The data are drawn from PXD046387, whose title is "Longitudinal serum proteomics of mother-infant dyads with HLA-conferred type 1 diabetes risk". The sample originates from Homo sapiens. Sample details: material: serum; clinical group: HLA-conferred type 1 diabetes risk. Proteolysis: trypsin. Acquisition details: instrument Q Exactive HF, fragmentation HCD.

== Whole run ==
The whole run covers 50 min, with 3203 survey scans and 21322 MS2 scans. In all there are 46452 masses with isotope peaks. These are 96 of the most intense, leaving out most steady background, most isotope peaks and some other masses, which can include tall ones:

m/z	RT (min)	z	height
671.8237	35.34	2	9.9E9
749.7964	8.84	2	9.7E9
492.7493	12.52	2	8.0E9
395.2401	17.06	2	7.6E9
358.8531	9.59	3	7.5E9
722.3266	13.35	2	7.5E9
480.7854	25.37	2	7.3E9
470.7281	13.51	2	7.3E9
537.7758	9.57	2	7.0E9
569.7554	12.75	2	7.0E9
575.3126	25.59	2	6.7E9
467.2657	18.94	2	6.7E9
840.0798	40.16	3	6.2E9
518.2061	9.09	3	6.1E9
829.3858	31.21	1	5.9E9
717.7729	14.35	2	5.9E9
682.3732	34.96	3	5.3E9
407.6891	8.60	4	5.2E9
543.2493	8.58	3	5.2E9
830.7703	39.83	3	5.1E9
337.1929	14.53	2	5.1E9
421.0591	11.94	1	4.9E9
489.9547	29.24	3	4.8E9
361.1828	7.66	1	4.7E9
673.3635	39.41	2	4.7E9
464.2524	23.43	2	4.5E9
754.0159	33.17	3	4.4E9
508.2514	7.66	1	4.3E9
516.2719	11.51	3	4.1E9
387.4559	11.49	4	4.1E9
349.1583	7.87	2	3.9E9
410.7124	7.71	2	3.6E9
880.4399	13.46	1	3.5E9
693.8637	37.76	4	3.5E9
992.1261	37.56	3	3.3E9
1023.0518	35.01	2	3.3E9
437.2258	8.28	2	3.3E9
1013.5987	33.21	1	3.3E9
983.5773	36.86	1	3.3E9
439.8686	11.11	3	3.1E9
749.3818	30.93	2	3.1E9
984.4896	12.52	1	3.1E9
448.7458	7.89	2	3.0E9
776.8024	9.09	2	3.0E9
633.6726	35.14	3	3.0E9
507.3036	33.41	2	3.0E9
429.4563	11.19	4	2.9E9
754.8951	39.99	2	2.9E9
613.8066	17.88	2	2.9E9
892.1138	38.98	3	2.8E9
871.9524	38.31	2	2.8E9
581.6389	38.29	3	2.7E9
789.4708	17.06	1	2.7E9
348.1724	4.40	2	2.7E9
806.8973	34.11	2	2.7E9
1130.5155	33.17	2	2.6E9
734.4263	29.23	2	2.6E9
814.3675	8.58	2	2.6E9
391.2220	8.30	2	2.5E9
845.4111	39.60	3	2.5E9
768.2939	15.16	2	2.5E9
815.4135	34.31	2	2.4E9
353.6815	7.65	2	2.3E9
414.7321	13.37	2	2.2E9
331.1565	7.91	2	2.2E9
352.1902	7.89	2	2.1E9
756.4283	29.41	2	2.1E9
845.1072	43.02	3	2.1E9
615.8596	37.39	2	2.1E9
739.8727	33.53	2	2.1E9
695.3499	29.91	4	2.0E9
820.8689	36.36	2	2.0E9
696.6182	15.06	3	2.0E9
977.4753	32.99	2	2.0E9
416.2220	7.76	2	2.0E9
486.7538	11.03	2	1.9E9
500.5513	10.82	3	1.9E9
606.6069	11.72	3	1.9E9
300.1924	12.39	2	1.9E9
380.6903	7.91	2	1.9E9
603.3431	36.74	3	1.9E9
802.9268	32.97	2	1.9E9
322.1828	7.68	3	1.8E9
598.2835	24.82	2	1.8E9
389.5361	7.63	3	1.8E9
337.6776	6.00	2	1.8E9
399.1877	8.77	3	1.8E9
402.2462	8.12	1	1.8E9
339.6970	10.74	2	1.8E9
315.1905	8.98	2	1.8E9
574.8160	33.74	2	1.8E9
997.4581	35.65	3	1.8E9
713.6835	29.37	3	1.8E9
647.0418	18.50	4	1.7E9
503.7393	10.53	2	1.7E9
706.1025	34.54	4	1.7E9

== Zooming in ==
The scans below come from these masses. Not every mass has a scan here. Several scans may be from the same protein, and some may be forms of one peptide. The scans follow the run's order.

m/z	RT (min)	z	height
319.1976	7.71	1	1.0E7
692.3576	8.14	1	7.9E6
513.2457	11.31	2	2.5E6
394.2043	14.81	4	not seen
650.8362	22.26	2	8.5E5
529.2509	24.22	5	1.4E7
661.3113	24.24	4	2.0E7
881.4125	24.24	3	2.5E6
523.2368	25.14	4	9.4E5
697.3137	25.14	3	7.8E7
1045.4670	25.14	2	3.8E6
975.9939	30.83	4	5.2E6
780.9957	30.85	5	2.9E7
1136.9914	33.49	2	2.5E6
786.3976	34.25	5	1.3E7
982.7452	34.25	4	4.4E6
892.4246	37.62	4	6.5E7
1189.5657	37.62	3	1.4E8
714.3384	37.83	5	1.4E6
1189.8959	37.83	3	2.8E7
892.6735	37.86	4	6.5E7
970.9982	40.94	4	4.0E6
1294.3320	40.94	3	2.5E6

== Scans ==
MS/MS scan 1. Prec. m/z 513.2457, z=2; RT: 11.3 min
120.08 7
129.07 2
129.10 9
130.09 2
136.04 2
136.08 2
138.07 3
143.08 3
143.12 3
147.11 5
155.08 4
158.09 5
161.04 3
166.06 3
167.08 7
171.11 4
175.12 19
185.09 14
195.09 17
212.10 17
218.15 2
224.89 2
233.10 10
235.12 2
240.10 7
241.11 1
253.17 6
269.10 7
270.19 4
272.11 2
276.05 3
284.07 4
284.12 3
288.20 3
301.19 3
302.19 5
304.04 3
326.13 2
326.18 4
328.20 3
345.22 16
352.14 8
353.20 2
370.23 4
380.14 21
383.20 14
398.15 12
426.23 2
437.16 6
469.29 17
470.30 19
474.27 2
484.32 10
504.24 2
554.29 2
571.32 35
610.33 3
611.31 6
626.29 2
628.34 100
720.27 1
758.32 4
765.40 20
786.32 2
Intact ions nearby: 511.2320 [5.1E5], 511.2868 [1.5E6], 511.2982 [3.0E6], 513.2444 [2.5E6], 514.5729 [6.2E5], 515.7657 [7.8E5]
Peak annotations:
mz,ion
175.12,y1
288.20,y2
345.22,y3
474.27,y4
571.32,y5
628.34,y6
765.40,y7
383.20,y7²⁺
398.15,b3
158.09,y1-NH3
270.19,y2-H2O
328.20,y3-NH3
554.29,y5-NH3
610.33,y6-H2O
611.31,y6-NH3
380.14,b3-H2O
437.16,b4-H2O
720.27,b7-H2O
233.10,a2
504.24,parent-H2O²⁺
143.12,GL-CO internal
155.08,GP internal
171.11,GL internal
195.09,HG internal
241.11,MH-CO internal
269.10,MH internal
284.12,GPE internal
326.13,MHG internal
Putative peptide: EMHGPEGLR (prob. 0.99)
From: Alpha-2-macroglobulin (A2M, P01023)

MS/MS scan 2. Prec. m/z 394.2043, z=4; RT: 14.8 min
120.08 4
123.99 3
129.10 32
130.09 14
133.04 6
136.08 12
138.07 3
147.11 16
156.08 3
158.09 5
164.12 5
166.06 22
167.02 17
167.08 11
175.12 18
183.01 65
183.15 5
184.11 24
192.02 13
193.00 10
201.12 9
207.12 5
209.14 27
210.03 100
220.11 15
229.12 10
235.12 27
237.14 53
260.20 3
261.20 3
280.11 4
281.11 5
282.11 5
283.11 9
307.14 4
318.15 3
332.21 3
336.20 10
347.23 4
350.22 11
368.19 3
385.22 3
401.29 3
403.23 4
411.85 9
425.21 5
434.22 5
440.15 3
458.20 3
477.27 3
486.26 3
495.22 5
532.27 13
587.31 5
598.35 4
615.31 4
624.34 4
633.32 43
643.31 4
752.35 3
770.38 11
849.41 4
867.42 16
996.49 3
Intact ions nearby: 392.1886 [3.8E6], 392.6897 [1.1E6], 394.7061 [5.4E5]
Peak annotations:
mz,ion
175.12,y1
403.23,y3
532.27,y4
633.32,y5
770.38,y6
867.42,y7
434.22,y7²⁺
996.49,y8
350.22,b3
158.09,y1-NH3
385.22,y3-H2O
615.31,y5-H2O
849.41,y7-H2O
425.21,y7-H2O²⁺
332.21,b3-H2O
Putative peptide: LVHVEEPHTET(fo)VR (prob. 0.85)
From: Alpha-2-macroglobulin (A2M, P01023)

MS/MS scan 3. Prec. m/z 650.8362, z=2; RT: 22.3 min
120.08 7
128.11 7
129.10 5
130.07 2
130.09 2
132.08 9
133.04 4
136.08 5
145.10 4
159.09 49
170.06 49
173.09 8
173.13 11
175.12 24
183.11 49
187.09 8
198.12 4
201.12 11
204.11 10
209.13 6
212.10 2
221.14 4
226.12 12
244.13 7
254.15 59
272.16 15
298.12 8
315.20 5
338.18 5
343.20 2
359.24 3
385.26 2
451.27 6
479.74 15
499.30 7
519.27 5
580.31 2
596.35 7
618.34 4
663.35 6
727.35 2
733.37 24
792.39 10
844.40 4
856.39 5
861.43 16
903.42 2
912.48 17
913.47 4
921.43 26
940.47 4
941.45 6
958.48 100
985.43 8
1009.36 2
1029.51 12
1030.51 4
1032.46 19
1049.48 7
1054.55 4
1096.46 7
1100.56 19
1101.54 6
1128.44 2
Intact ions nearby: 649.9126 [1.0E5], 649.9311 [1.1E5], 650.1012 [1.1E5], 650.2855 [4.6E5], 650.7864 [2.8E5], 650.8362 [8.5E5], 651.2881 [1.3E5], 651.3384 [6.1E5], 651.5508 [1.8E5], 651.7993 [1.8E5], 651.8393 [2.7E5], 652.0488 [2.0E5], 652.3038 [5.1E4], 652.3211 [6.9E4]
Peak annotations:
mz,ion
175.12,y1
359.24,y3
519.27,y4
618.34,y5
733.37,y6
861.43,y7
958.48,y8
479.74,y8²⁺
1029.51,y9
1100.56,y10
201.12,b2
272.16,b3
343.20,b4
844.40,y7-NH3
940.47,y8-H2O
941.45,y8-NH3
183.11,b2-H2O
254.15,b3-H2O
173.13,a2
315.20,a4
145.10,TA-CO internal
173.09,TA internal
198.12,PQ-CO internal
226.12,PQ internal
244.13,TAA internal
133.04,imm(C(cam))
Putative peptide: VTAAPQS(fo)VC(cam)ALR (prob. 0.90)
From: Alpha-2-macroglobulin (A2M, P01023)

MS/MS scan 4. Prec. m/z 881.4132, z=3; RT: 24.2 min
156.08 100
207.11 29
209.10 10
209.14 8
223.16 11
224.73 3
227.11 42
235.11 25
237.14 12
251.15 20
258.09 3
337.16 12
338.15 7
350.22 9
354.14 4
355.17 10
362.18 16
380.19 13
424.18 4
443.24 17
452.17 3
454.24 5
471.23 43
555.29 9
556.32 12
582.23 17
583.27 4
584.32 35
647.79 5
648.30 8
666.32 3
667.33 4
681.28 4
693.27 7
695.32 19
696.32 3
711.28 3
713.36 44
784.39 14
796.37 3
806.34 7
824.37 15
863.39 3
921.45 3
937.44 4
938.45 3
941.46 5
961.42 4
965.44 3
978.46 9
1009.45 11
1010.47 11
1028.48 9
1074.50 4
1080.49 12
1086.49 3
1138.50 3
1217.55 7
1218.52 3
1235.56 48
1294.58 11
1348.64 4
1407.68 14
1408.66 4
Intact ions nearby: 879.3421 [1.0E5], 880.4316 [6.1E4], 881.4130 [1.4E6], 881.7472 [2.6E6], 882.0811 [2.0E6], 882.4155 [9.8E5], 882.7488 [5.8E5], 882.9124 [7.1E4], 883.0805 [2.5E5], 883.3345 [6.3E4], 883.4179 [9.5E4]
Peak annotations:
mz,ion
156.08,y1
227.11,y2
355.17,y3
454.24,y4
555.29,y5
784.39,y7
921.45,y8
978.46,y9
1138.50,y10
1235.56,y11
1348.64,y12
965.44,y17²⁺
1086.49,y19²⁺
235.11,b2
471.23,b4
584.32,b5
713.36,b6
941.46,b8
1028.48,b9
583.27,b10²⁺
1294.58,b11
647.79,b11²⁺
1407.68,b12
209.10,y2-H2O
337.16,y3-H2O
338.15,y3-NH3
666.32,y6-NH3
1217.55,y11-H2O
1218.52,y11-NH3
1010.47,b9-H2O
695.32,b12-H2O²⁺
207.11,a2
443.24,a4
556.32,a5
209.14,VH-CO internal
223.16,HL-CO internal
237.14,VH internal
251.15,HL internal
258.09,PC(cam) internal
354.14,SHE internal
362.18,HLE-H2O internal
380.19,HLE internal
452.17,PC(cam)GH internal
582.23,PMSHE internal
Putative peptide: SFVHLEPMSHELPC(cam)GHTQTVQAH (prob. 0.99)
From: Alpha-2-macroglobulin (A2M, P01023)

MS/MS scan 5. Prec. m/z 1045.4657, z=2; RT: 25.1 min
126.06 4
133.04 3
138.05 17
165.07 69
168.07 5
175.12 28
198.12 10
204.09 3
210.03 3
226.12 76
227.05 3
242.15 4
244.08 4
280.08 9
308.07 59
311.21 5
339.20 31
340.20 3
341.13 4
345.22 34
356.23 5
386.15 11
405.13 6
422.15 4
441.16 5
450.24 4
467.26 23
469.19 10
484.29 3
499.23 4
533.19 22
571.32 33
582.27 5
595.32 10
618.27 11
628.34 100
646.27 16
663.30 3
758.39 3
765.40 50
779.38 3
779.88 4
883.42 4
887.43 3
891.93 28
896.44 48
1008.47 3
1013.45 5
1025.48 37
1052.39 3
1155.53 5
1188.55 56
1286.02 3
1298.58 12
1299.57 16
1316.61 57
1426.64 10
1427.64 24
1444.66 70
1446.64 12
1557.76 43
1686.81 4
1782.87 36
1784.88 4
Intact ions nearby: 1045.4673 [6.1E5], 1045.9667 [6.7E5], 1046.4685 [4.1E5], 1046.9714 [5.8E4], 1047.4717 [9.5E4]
Relative to scan 1, the neutral mass is about 1064.44 Da heavier. Recurring here: that scan's y1, y3, y5, y6 and y7.
Peak annotations:
mz,ion
175.12,y1
345.22,y3
571.32,y5
628.34,y6
765.40,y7
896.44,y8
1025.48,y9
1188.55,y10
1316.61,y11
1444.66,y12
1557.76,y13
779.38,y13²⁺
1782.87,y15
891.93,y15²⁺
308.07,b2
405.13,b3
533.19,b4
646.27,b5
1299.57,y11-NH3
1427.64,y12-NH3
883.42,y15-NH3²⁺
244.08,b2-CH4SO
341.13,b3-CH4SO
469.19,b4-CH4SO
280.08,a2
618.27,a5
198.12,PQ-CO internal
226.12,PQ internal
242.15,QL internal
339.20,PQL internal
386.15,C(cam)PQ internal
467.26,PQLQ internal
499.23,C(cam)PQL internal
595.32,PQLQQ internal
758.39,PQLQQY internal
133.04,imm(C(cam))
779.88,y13²⁺ isotope
Putative peptide: M(ox)C(cam)PQLQQYEMHGPEGLR (prob. 0.99)
From: Alpha-2-macroglobulin (A2M, P01023)

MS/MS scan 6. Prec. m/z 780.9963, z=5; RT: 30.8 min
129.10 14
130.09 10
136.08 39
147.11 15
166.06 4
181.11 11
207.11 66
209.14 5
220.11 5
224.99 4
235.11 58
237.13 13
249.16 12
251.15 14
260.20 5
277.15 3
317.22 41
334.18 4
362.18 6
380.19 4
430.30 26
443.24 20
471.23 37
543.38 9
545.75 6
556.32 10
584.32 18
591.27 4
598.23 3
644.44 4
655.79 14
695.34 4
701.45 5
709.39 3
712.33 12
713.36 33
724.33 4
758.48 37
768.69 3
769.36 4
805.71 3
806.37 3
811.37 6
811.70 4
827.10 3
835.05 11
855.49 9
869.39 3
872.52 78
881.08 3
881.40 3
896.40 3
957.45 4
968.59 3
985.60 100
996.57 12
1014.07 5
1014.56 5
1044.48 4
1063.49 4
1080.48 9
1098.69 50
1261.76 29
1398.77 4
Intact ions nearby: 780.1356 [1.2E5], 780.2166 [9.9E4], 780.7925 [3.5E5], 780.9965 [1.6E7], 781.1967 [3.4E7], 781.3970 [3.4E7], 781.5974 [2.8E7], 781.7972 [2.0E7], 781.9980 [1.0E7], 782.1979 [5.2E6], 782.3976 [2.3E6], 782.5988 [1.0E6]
Relative to scan 4, this peptide measures about 1258.73 Da heavier. Recurring here: that scan's b2, b4, b5 and b6.
Peak annotations:
mz,ion
147.11,y1
260.20,y2
317.22,y3
430.30,y4
543.38,y5
644.44,y6
701.45,y7
758.48,y8
872.52,y9
985.60,y10
1098.69,y11
1261.76,y12
1014.07,y19²⁺
235.11,b2
334.18,b3
471.23,b4
584.32,b5
713.36,b6
957.45,b8
1044.48,b9
591.27,b10²⁺
655.79,b11²⁺
712.33,b12²⁺
869.39,b15²⁺
768.69,b20³⁺
811.37,b21³⁺
835.05,b22³⁺
129.10,y1-H2O
130.09,y1-NH3
855.49,y9-NH3
968.59,y10-NH3
695.34,b6-H2O
207.11,a2
443.24,a4
209.14,VH-CO internal
237.13,VH internal
249.16,YI-CO internal
251.15,HL internal
277.15,YI internal
362.18,HLE-H2O internal
380.19,HLE internal
598.23,PM(ox)SHE internal
136.08,imm(Y)
Putative peptide: SFVHLEPM(ox)SHELPC(cam)GHTQTVQAHYILNGGTLLGLK (prob. 0.99)
From: Alpha-2-macroglobulin (A2M, P01023)

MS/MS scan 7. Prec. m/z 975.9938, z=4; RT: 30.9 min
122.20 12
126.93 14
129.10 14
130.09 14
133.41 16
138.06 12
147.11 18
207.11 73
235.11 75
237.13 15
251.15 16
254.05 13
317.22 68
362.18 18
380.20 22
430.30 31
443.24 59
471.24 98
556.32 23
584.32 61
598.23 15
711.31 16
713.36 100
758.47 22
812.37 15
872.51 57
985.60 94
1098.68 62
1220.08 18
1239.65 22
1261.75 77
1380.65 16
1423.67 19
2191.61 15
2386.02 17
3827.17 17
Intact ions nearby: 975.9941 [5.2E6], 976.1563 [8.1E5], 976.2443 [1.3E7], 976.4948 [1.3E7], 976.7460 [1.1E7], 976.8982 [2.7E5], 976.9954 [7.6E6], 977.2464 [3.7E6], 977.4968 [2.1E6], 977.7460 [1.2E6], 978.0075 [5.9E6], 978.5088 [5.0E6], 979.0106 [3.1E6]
The same neutral mass as scan 6, in a different charge state and at about the same time. Recurring here: that scan's y1, y3, y4, y8, y9, y10, y11 and y12.
Peak annotations:
mz,ion
147.11,y1
317.22,y3
430.30,y4
758.47,y8
872.51,y9
985.60,y10
1098.68,y11
1261.75,y12
1239.65,y23²⁺
235.11,b2
471.24,b4
584.32,b5
713.36,b6
1423.67,b12
129.10,y1-H2O
130.09,y1-NH3
207.11,a2
443.24,a4
556.32,a5
237.13,VH internal
251.15,HL internal
362.18,HLE-H2O internal
380.20,HLE internal
598.23,PM(ox)SHE internal
711.31,PM(ox)SHEL internal
Putative peptide: SFVHLEPM(ox)SHELPC(cam)GHTQTVQAHYILNGGTLLGLK (prob. 0.90)
From: Alpha-2-macroglobulin (A2M, P01023)

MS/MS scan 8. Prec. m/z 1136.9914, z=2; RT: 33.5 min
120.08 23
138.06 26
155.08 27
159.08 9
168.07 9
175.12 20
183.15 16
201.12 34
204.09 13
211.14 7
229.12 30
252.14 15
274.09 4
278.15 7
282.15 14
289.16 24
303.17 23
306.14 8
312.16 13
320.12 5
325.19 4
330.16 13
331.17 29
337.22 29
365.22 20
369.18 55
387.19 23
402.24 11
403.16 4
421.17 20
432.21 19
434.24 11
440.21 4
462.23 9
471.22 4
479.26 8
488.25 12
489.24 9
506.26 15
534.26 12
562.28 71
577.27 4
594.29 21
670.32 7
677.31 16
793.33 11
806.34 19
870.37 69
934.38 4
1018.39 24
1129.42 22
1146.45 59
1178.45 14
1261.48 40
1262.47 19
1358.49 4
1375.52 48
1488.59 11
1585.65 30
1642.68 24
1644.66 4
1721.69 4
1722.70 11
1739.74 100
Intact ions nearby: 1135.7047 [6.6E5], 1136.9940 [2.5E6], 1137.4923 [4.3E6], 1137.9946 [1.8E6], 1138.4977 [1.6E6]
Peak annotations:
mz,ion
175.12,y1
289.16,y2
402.24,y3
562.28,y4
806.34,y6
1018.39,y8
1146.45,y9
1261.48,y10
1375.52,y11
1488.59,y12
1585.65,y13
793.33,y13²⁺
1642.68,y14
1739.74,y15
870.37,y15²⁺
229.12,b2
330.16,b3
387.19,b4
534.26,b5
1129.42,y9-NH3
1358.49,y11-NH3
1722.70,y15-NH3
312.16,b3-H2O
369.18,b4-H2O
670.32,b7-H2O
201.12,a2
506.26,a5
155.08,PG internal
159.08,TG internal
183.15,PL-CO internal
211.14,PL internal
252.14,PGP internal
306.14,TGF internal
325.19,PLN internal
365.22,PGPL internal
440.21,PLND internal
471.22,LNDQ internal
479.26,PGPLN internal
594.29,PGPLND internal
120.08,imm(F)
Putative peptide: DLTGFPGPLNDQDN(-nh3)EDC(cam)INR (prob. 0.70)
From: Alpha-2-macroglobulin (A2M, P01023), if the peptide is right

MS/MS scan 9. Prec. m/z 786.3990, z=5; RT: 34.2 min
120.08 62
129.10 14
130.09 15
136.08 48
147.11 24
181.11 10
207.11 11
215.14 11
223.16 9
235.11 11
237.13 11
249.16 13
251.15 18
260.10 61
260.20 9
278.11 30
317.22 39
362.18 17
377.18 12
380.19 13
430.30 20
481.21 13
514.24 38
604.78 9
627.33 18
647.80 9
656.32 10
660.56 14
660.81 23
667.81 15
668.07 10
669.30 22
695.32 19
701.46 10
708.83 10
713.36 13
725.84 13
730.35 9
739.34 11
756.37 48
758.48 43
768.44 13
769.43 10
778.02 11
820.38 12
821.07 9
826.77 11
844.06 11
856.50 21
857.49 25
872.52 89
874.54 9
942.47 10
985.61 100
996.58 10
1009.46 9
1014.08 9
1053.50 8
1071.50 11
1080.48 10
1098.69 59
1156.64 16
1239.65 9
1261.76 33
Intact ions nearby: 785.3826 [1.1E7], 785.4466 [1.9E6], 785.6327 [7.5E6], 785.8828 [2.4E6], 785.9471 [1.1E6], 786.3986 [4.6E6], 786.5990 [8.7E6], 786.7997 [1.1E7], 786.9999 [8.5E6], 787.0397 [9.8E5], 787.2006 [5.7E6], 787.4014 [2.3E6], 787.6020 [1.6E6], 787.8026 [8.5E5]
Against scan 7, this peptide measures about 27.01 Da heavier. Recurring here: that scan's y3, y4, y8, y9, y10, y11, y12 and y23²⁺.
Peak annotations:
mz,ion
147.11,y1
260.20,y2
317.22,y3
430.30,y4
701.46,y7
758.48,y8
872.52,y9
985.61,y10
1098.69,y11
1261.76,y12
1014.08,y19²⁺
1239.65,y23²⁺
826.77,y23³⁺
278.11,b2
377.18,b3
514.24,b4
627.33,b5
756.37,b6
1071.50,b9
604.78,b10²⁺
669.30,b11²⁺
725.84,b12²⁺
820.38,b21³⁺
844.06,b22³⁺
129.10,y1-H2O
130.09,y1-NH3
260.10,b2-H2O
215.14,TL internal
223.16,HL-CO internal
237.13,VH internal
251.15,HL internal
362.18,HLE-H2O internal
380.19,HLE internal
695.32,PMSHEL internal
120.08,imm(F)
136.08,imm(Y)
Putative peptide: (carb)-SFVHLEPMSHELPC(cam)GHTQTVQAHYILNGGTLLGLK (prob. 0.85)
From: Alpha-2-macroglobulin (A2M, P01023)

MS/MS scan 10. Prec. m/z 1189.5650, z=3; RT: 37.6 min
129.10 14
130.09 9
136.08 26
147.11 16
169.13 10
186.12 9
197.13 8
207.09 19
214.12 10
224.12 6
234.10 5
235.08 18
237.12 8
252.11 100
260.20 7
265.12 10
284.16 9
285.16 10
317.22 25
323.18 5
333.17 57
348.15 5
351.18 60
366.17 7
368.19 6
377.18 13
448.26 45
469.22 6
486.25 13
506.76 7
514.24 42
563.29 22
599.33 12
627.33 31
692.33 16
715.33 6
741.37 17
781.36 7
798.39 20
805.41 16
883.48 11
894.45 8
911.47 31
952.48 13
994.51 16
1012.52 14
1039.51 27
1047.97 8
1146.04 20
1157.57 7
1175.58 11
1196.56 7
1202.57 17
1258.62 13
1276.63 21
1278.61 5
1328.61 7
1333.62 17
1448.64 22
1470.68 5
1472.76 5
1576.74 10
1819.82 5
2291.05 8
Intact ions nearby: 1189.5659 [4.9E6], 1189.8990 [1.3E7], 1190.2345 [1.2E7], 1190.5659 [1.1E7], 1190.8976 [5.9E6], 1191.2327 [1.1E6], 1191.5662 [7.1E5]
Peak annotations:
mz,ion
147.11,y1
260.20,y2
317.22,y3
448.26,y4
563.29,y5
692.33,y6
805.41,y7
952.48,y8
1039.51,y9
1202.57,y10
1333.62,y11
1448.64,y12
1576.74,y13
1819.82,y15
1047.97,y18²⁺
2291.05,y20
1146.04,y20²⁺
1196.56,y21²⁺
1328.61,y23²⁺
1470.68,y26²⁺
252.11,b2
351.18,b3
514.24,b4
627.33,b5
741.37,b6
798.39,b7
911.47,b8
1012.52,b9
506.76,b9²⁺
1175.58,b10
1276.63,b11
1472.76,b13
129.10,y1-H2O
130.09,y1-NH3
234.10,b2-H2O
235.08,b2-NH3
333.17,b3-H2O
781.36,b7-NH3
894.45,b8-NH3
994.51,b9-H2O
1157.57,b10-H2O
1258.62,b11-H2O
224.12,a2
323.18,a3
486.25,a4
599.33,a5
883.48,a8
169.13,PV-CO internal
186.12,NV-CO internal
197.13,PV internal
214.12,NV internal
237.12,TY-CO internal
265.12,TY internal
284.16,PVS internal
285.16,ING internal
348.15,TYT-H2O internal
366.17,TYT internal
377.18,NVY internal
136.08,imm(Y)
Putative peptide: HNVYINGITYTPVSSTNEKDMYSFLEDMGLK (prob. 0.99)
From: Alpha-2-macroglobulin (A2M, P01023)

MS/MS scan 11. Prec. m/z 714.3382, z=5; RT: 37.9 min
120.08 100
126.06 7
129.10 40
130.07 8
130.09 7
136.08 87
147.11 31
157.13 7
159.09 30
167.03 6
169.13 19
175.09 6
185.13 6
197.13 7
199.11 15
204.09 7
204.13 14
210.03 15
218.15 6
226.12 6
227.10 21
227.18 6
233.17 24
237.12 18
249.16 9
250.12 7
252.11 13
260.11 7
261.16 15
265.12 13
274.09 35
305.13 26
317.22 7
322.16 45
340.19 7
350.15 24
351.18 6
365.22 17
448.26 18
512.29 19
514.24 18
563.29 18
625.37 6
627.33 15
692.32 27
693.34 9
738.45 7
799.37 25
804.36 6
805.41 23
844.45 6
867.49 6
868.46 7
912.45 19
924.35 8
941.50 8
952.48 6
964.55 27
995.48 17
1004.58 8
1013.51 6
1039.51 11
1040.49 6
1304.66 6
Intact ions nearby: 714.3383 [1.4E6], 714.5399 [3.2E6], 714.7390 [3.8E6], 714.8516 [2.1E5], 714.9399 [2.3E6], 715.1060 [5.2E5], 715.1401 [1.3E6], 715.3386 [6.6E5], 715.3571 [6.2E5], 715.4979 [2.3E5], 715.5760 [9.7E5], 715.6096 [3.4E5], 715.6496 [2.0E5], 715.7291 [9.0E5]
Against scan 10, this peptide measures about 0.98 Da heavier. Recurring here: that scan's y1, y3, y4, y5, y6, y7, y8 and y9. Shifted by that mass: scan 10's b7 to 799.37, b8 to 912.45, b9 to 1013.51.
Peak annotations:
mz,ion
147.11,y1
317.22,y3
448.26,y4
563.29,y5
692.32,y6
805.41,y7
952.48,y8
1039.51,y9
252.11,b2
351.18,b3
514.24,b4
627.33,b5
799.37,b7
912.45,b8
1013.51,b9
129.10,y1-H2O
130.09,y1-NH3
995.48,b9-H2O
169.13,PV-CO internal
197.13,PV internal
199.11,TP internal
233.17,FL-CO internal
237.12,TY-CO internal
261.16,FL internal
265.12,TY internal
120.08,imm(F)
136.08,imm(Y)
Putative peptide: HNVYIN(deam)GITYTPVSSTNEKDMYSFLEDMGLK (prob. 0.95)
From: Alpha-2-macroglobulin (A2M, P01023)

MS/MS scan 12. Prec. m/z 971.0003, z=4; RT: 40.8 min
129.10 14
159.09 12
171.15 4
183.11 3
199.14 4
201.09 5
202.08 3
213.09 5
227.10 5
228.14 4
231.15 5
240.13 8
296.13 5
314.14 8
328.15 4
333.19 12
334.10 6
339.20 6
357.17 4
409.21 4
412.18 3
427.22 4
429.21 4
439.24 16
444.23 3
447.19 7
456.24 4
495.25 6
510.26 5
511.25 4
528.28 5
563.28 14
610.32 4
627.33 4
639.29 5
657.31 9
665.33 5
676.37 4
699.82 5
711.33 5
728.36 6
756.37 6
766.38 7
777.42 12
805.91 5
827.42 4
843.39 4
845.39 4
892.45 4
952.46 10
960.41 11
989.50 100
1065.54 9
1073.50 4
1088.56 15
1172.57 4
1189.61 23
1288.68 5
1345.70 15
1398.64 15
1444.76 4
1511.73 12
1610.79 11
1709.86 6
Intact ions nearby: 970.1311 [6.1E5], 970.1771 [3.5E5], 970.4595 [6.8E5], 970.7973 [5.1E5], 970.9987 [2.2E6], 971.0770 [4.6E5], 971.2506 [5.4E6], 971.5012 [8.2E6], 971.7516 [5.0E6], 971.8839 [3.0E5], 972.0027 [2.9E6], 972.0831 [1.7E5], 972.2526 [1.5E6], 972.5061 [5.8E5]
Peak annotations:
mz,ion
333.19,y2
563.28,y4
676.37,y5
777.42,y6
892.45,y7
989.50,y8
495.25,y8²⁺
1088.56,y9
1189.61,y10
1288.68,y11
1345.70,y12
1444.76,y13
439.24,b3
665.33,b5
766.38,b6
952.46,b7
1065.54,b8
1398.64,b10
699.82,b10²⁺
1511.73,b11
756.37,b11²⁺
1610.79,b12
805.91,b12²⁺
1709.86,b13
129.10,y1-H2O
444.23,y3-H2O
171.15,VV-CO internal
199.14,VV internal
201.09,AE internal
202.08,NS internal
213.09,PD internal
227.10,PE internal
228.14,AGV internal
296.13,PDT-H2O internal
314.14,PDT internal
328.15,PET internal
334.10,W(diox)D internal
447.19,IW(diox)D internal
657.31,PDTITE internal
159.09,imm(W)
Putative peptide: KYFPETWIW(diox)DLVVVNSAGVAEVGVTVPDTITEWK (prob. 0.85)
From: Alpha-2-macroglobulin (A2M, P01023)

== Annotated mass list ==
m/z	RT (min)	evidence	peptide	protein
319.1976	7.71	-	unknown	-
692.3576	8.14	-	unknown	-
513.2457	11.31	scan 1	EMHGPEGLR	A2M
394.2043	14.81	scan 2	LVHVEEPHTET(fo)VR	A2M
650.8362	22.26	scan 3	VTAAPQS(fo)VC(cam)ALR	A2M
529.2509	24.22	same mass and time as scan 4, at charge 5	SFVHLEPMSHELPC(cam)GHTQTVQAH	A2M
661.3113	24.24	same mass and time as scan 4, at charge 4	SFVHLEPMSHELPC(cam)GHTQTVQAH	A2M
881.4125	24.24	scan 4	SFVHLEPMSHELPC(cam)GHTQTVQAH	A2M
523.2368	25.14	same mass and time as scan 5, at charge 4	M(ox)C(cam)PQLQQYEMHGPEGLR	A2M
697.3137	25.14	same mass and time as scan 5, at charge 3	M(ox)C(cam)PQLQQYEMHGPEGLR	A2M
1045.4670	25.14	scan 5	M(ox)C(cam)PQLQQYEMHGPEGLR	A2M
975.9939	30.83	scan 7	SFVHLEPM(ox)SHELPC(cam)GHTQTVQAHYILNGGTLLGLK	A2M
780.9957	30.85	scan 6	SFVHLEPM(ox)SHELPC(cam)GHTQTVQAHYILNGGTLLGLK	A2M
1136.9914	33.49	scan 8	DLTGFPGPLNDQDN(-nh3)EDC(cam)INR (uncertain)	A2M, if the peptide is right
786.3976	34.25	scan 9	(carb)-SFVHLEPMSHELPC(cam)GHTQTVQAHYILNGGTLLGLK	A2M
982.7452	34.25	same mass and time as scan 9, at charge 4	(carb)-SFVHLEPMSHELPC(cam)GHTQTVQAHYILNGGTLLGLK	A2M
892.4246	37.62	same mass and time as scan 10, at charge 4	HNVYINGITYTPVSSTNEKDMYSFLEDMGLK	A2M
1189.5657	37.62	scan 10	HNVYINGITYTPVSSTNEKDMYSFLEDMGLK	A2M
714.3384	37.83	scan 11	HNVYIN(deam)GITYTPVSSTNEKDMYSFLEDMGLK	A2M
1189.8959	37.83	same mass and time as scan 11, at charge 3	HNVYIN(deam)GITYTPVSSTNEKDMYSFLEDMGLK	A2M
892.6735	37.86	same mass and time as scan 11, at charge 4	HNVYIN(deam)GITYTPVSSTNEKDMYSFLEDMGLK	A2M
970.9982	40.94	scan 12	KYFPETWIW(diox)DLVVVNSAGVAEVGVTVPDTITEWK	A2M
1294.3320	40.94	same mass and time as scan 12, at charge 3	KYFPETWIW(diox)DLVVVNSAGVAEVGVTVPDTITEWK	A2M

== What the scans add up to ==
- Scans 1, 2, 3, 4, 5, 6, 7, 9, 10, 11 and 12: 8 peptides of Alpha-2-macroglobulin (A2M, P01023). These scans cover residues 457-491, 587-598, 646-676, 688-704 and 720-766 of its 1474 residues. Scan 8 may belong here too.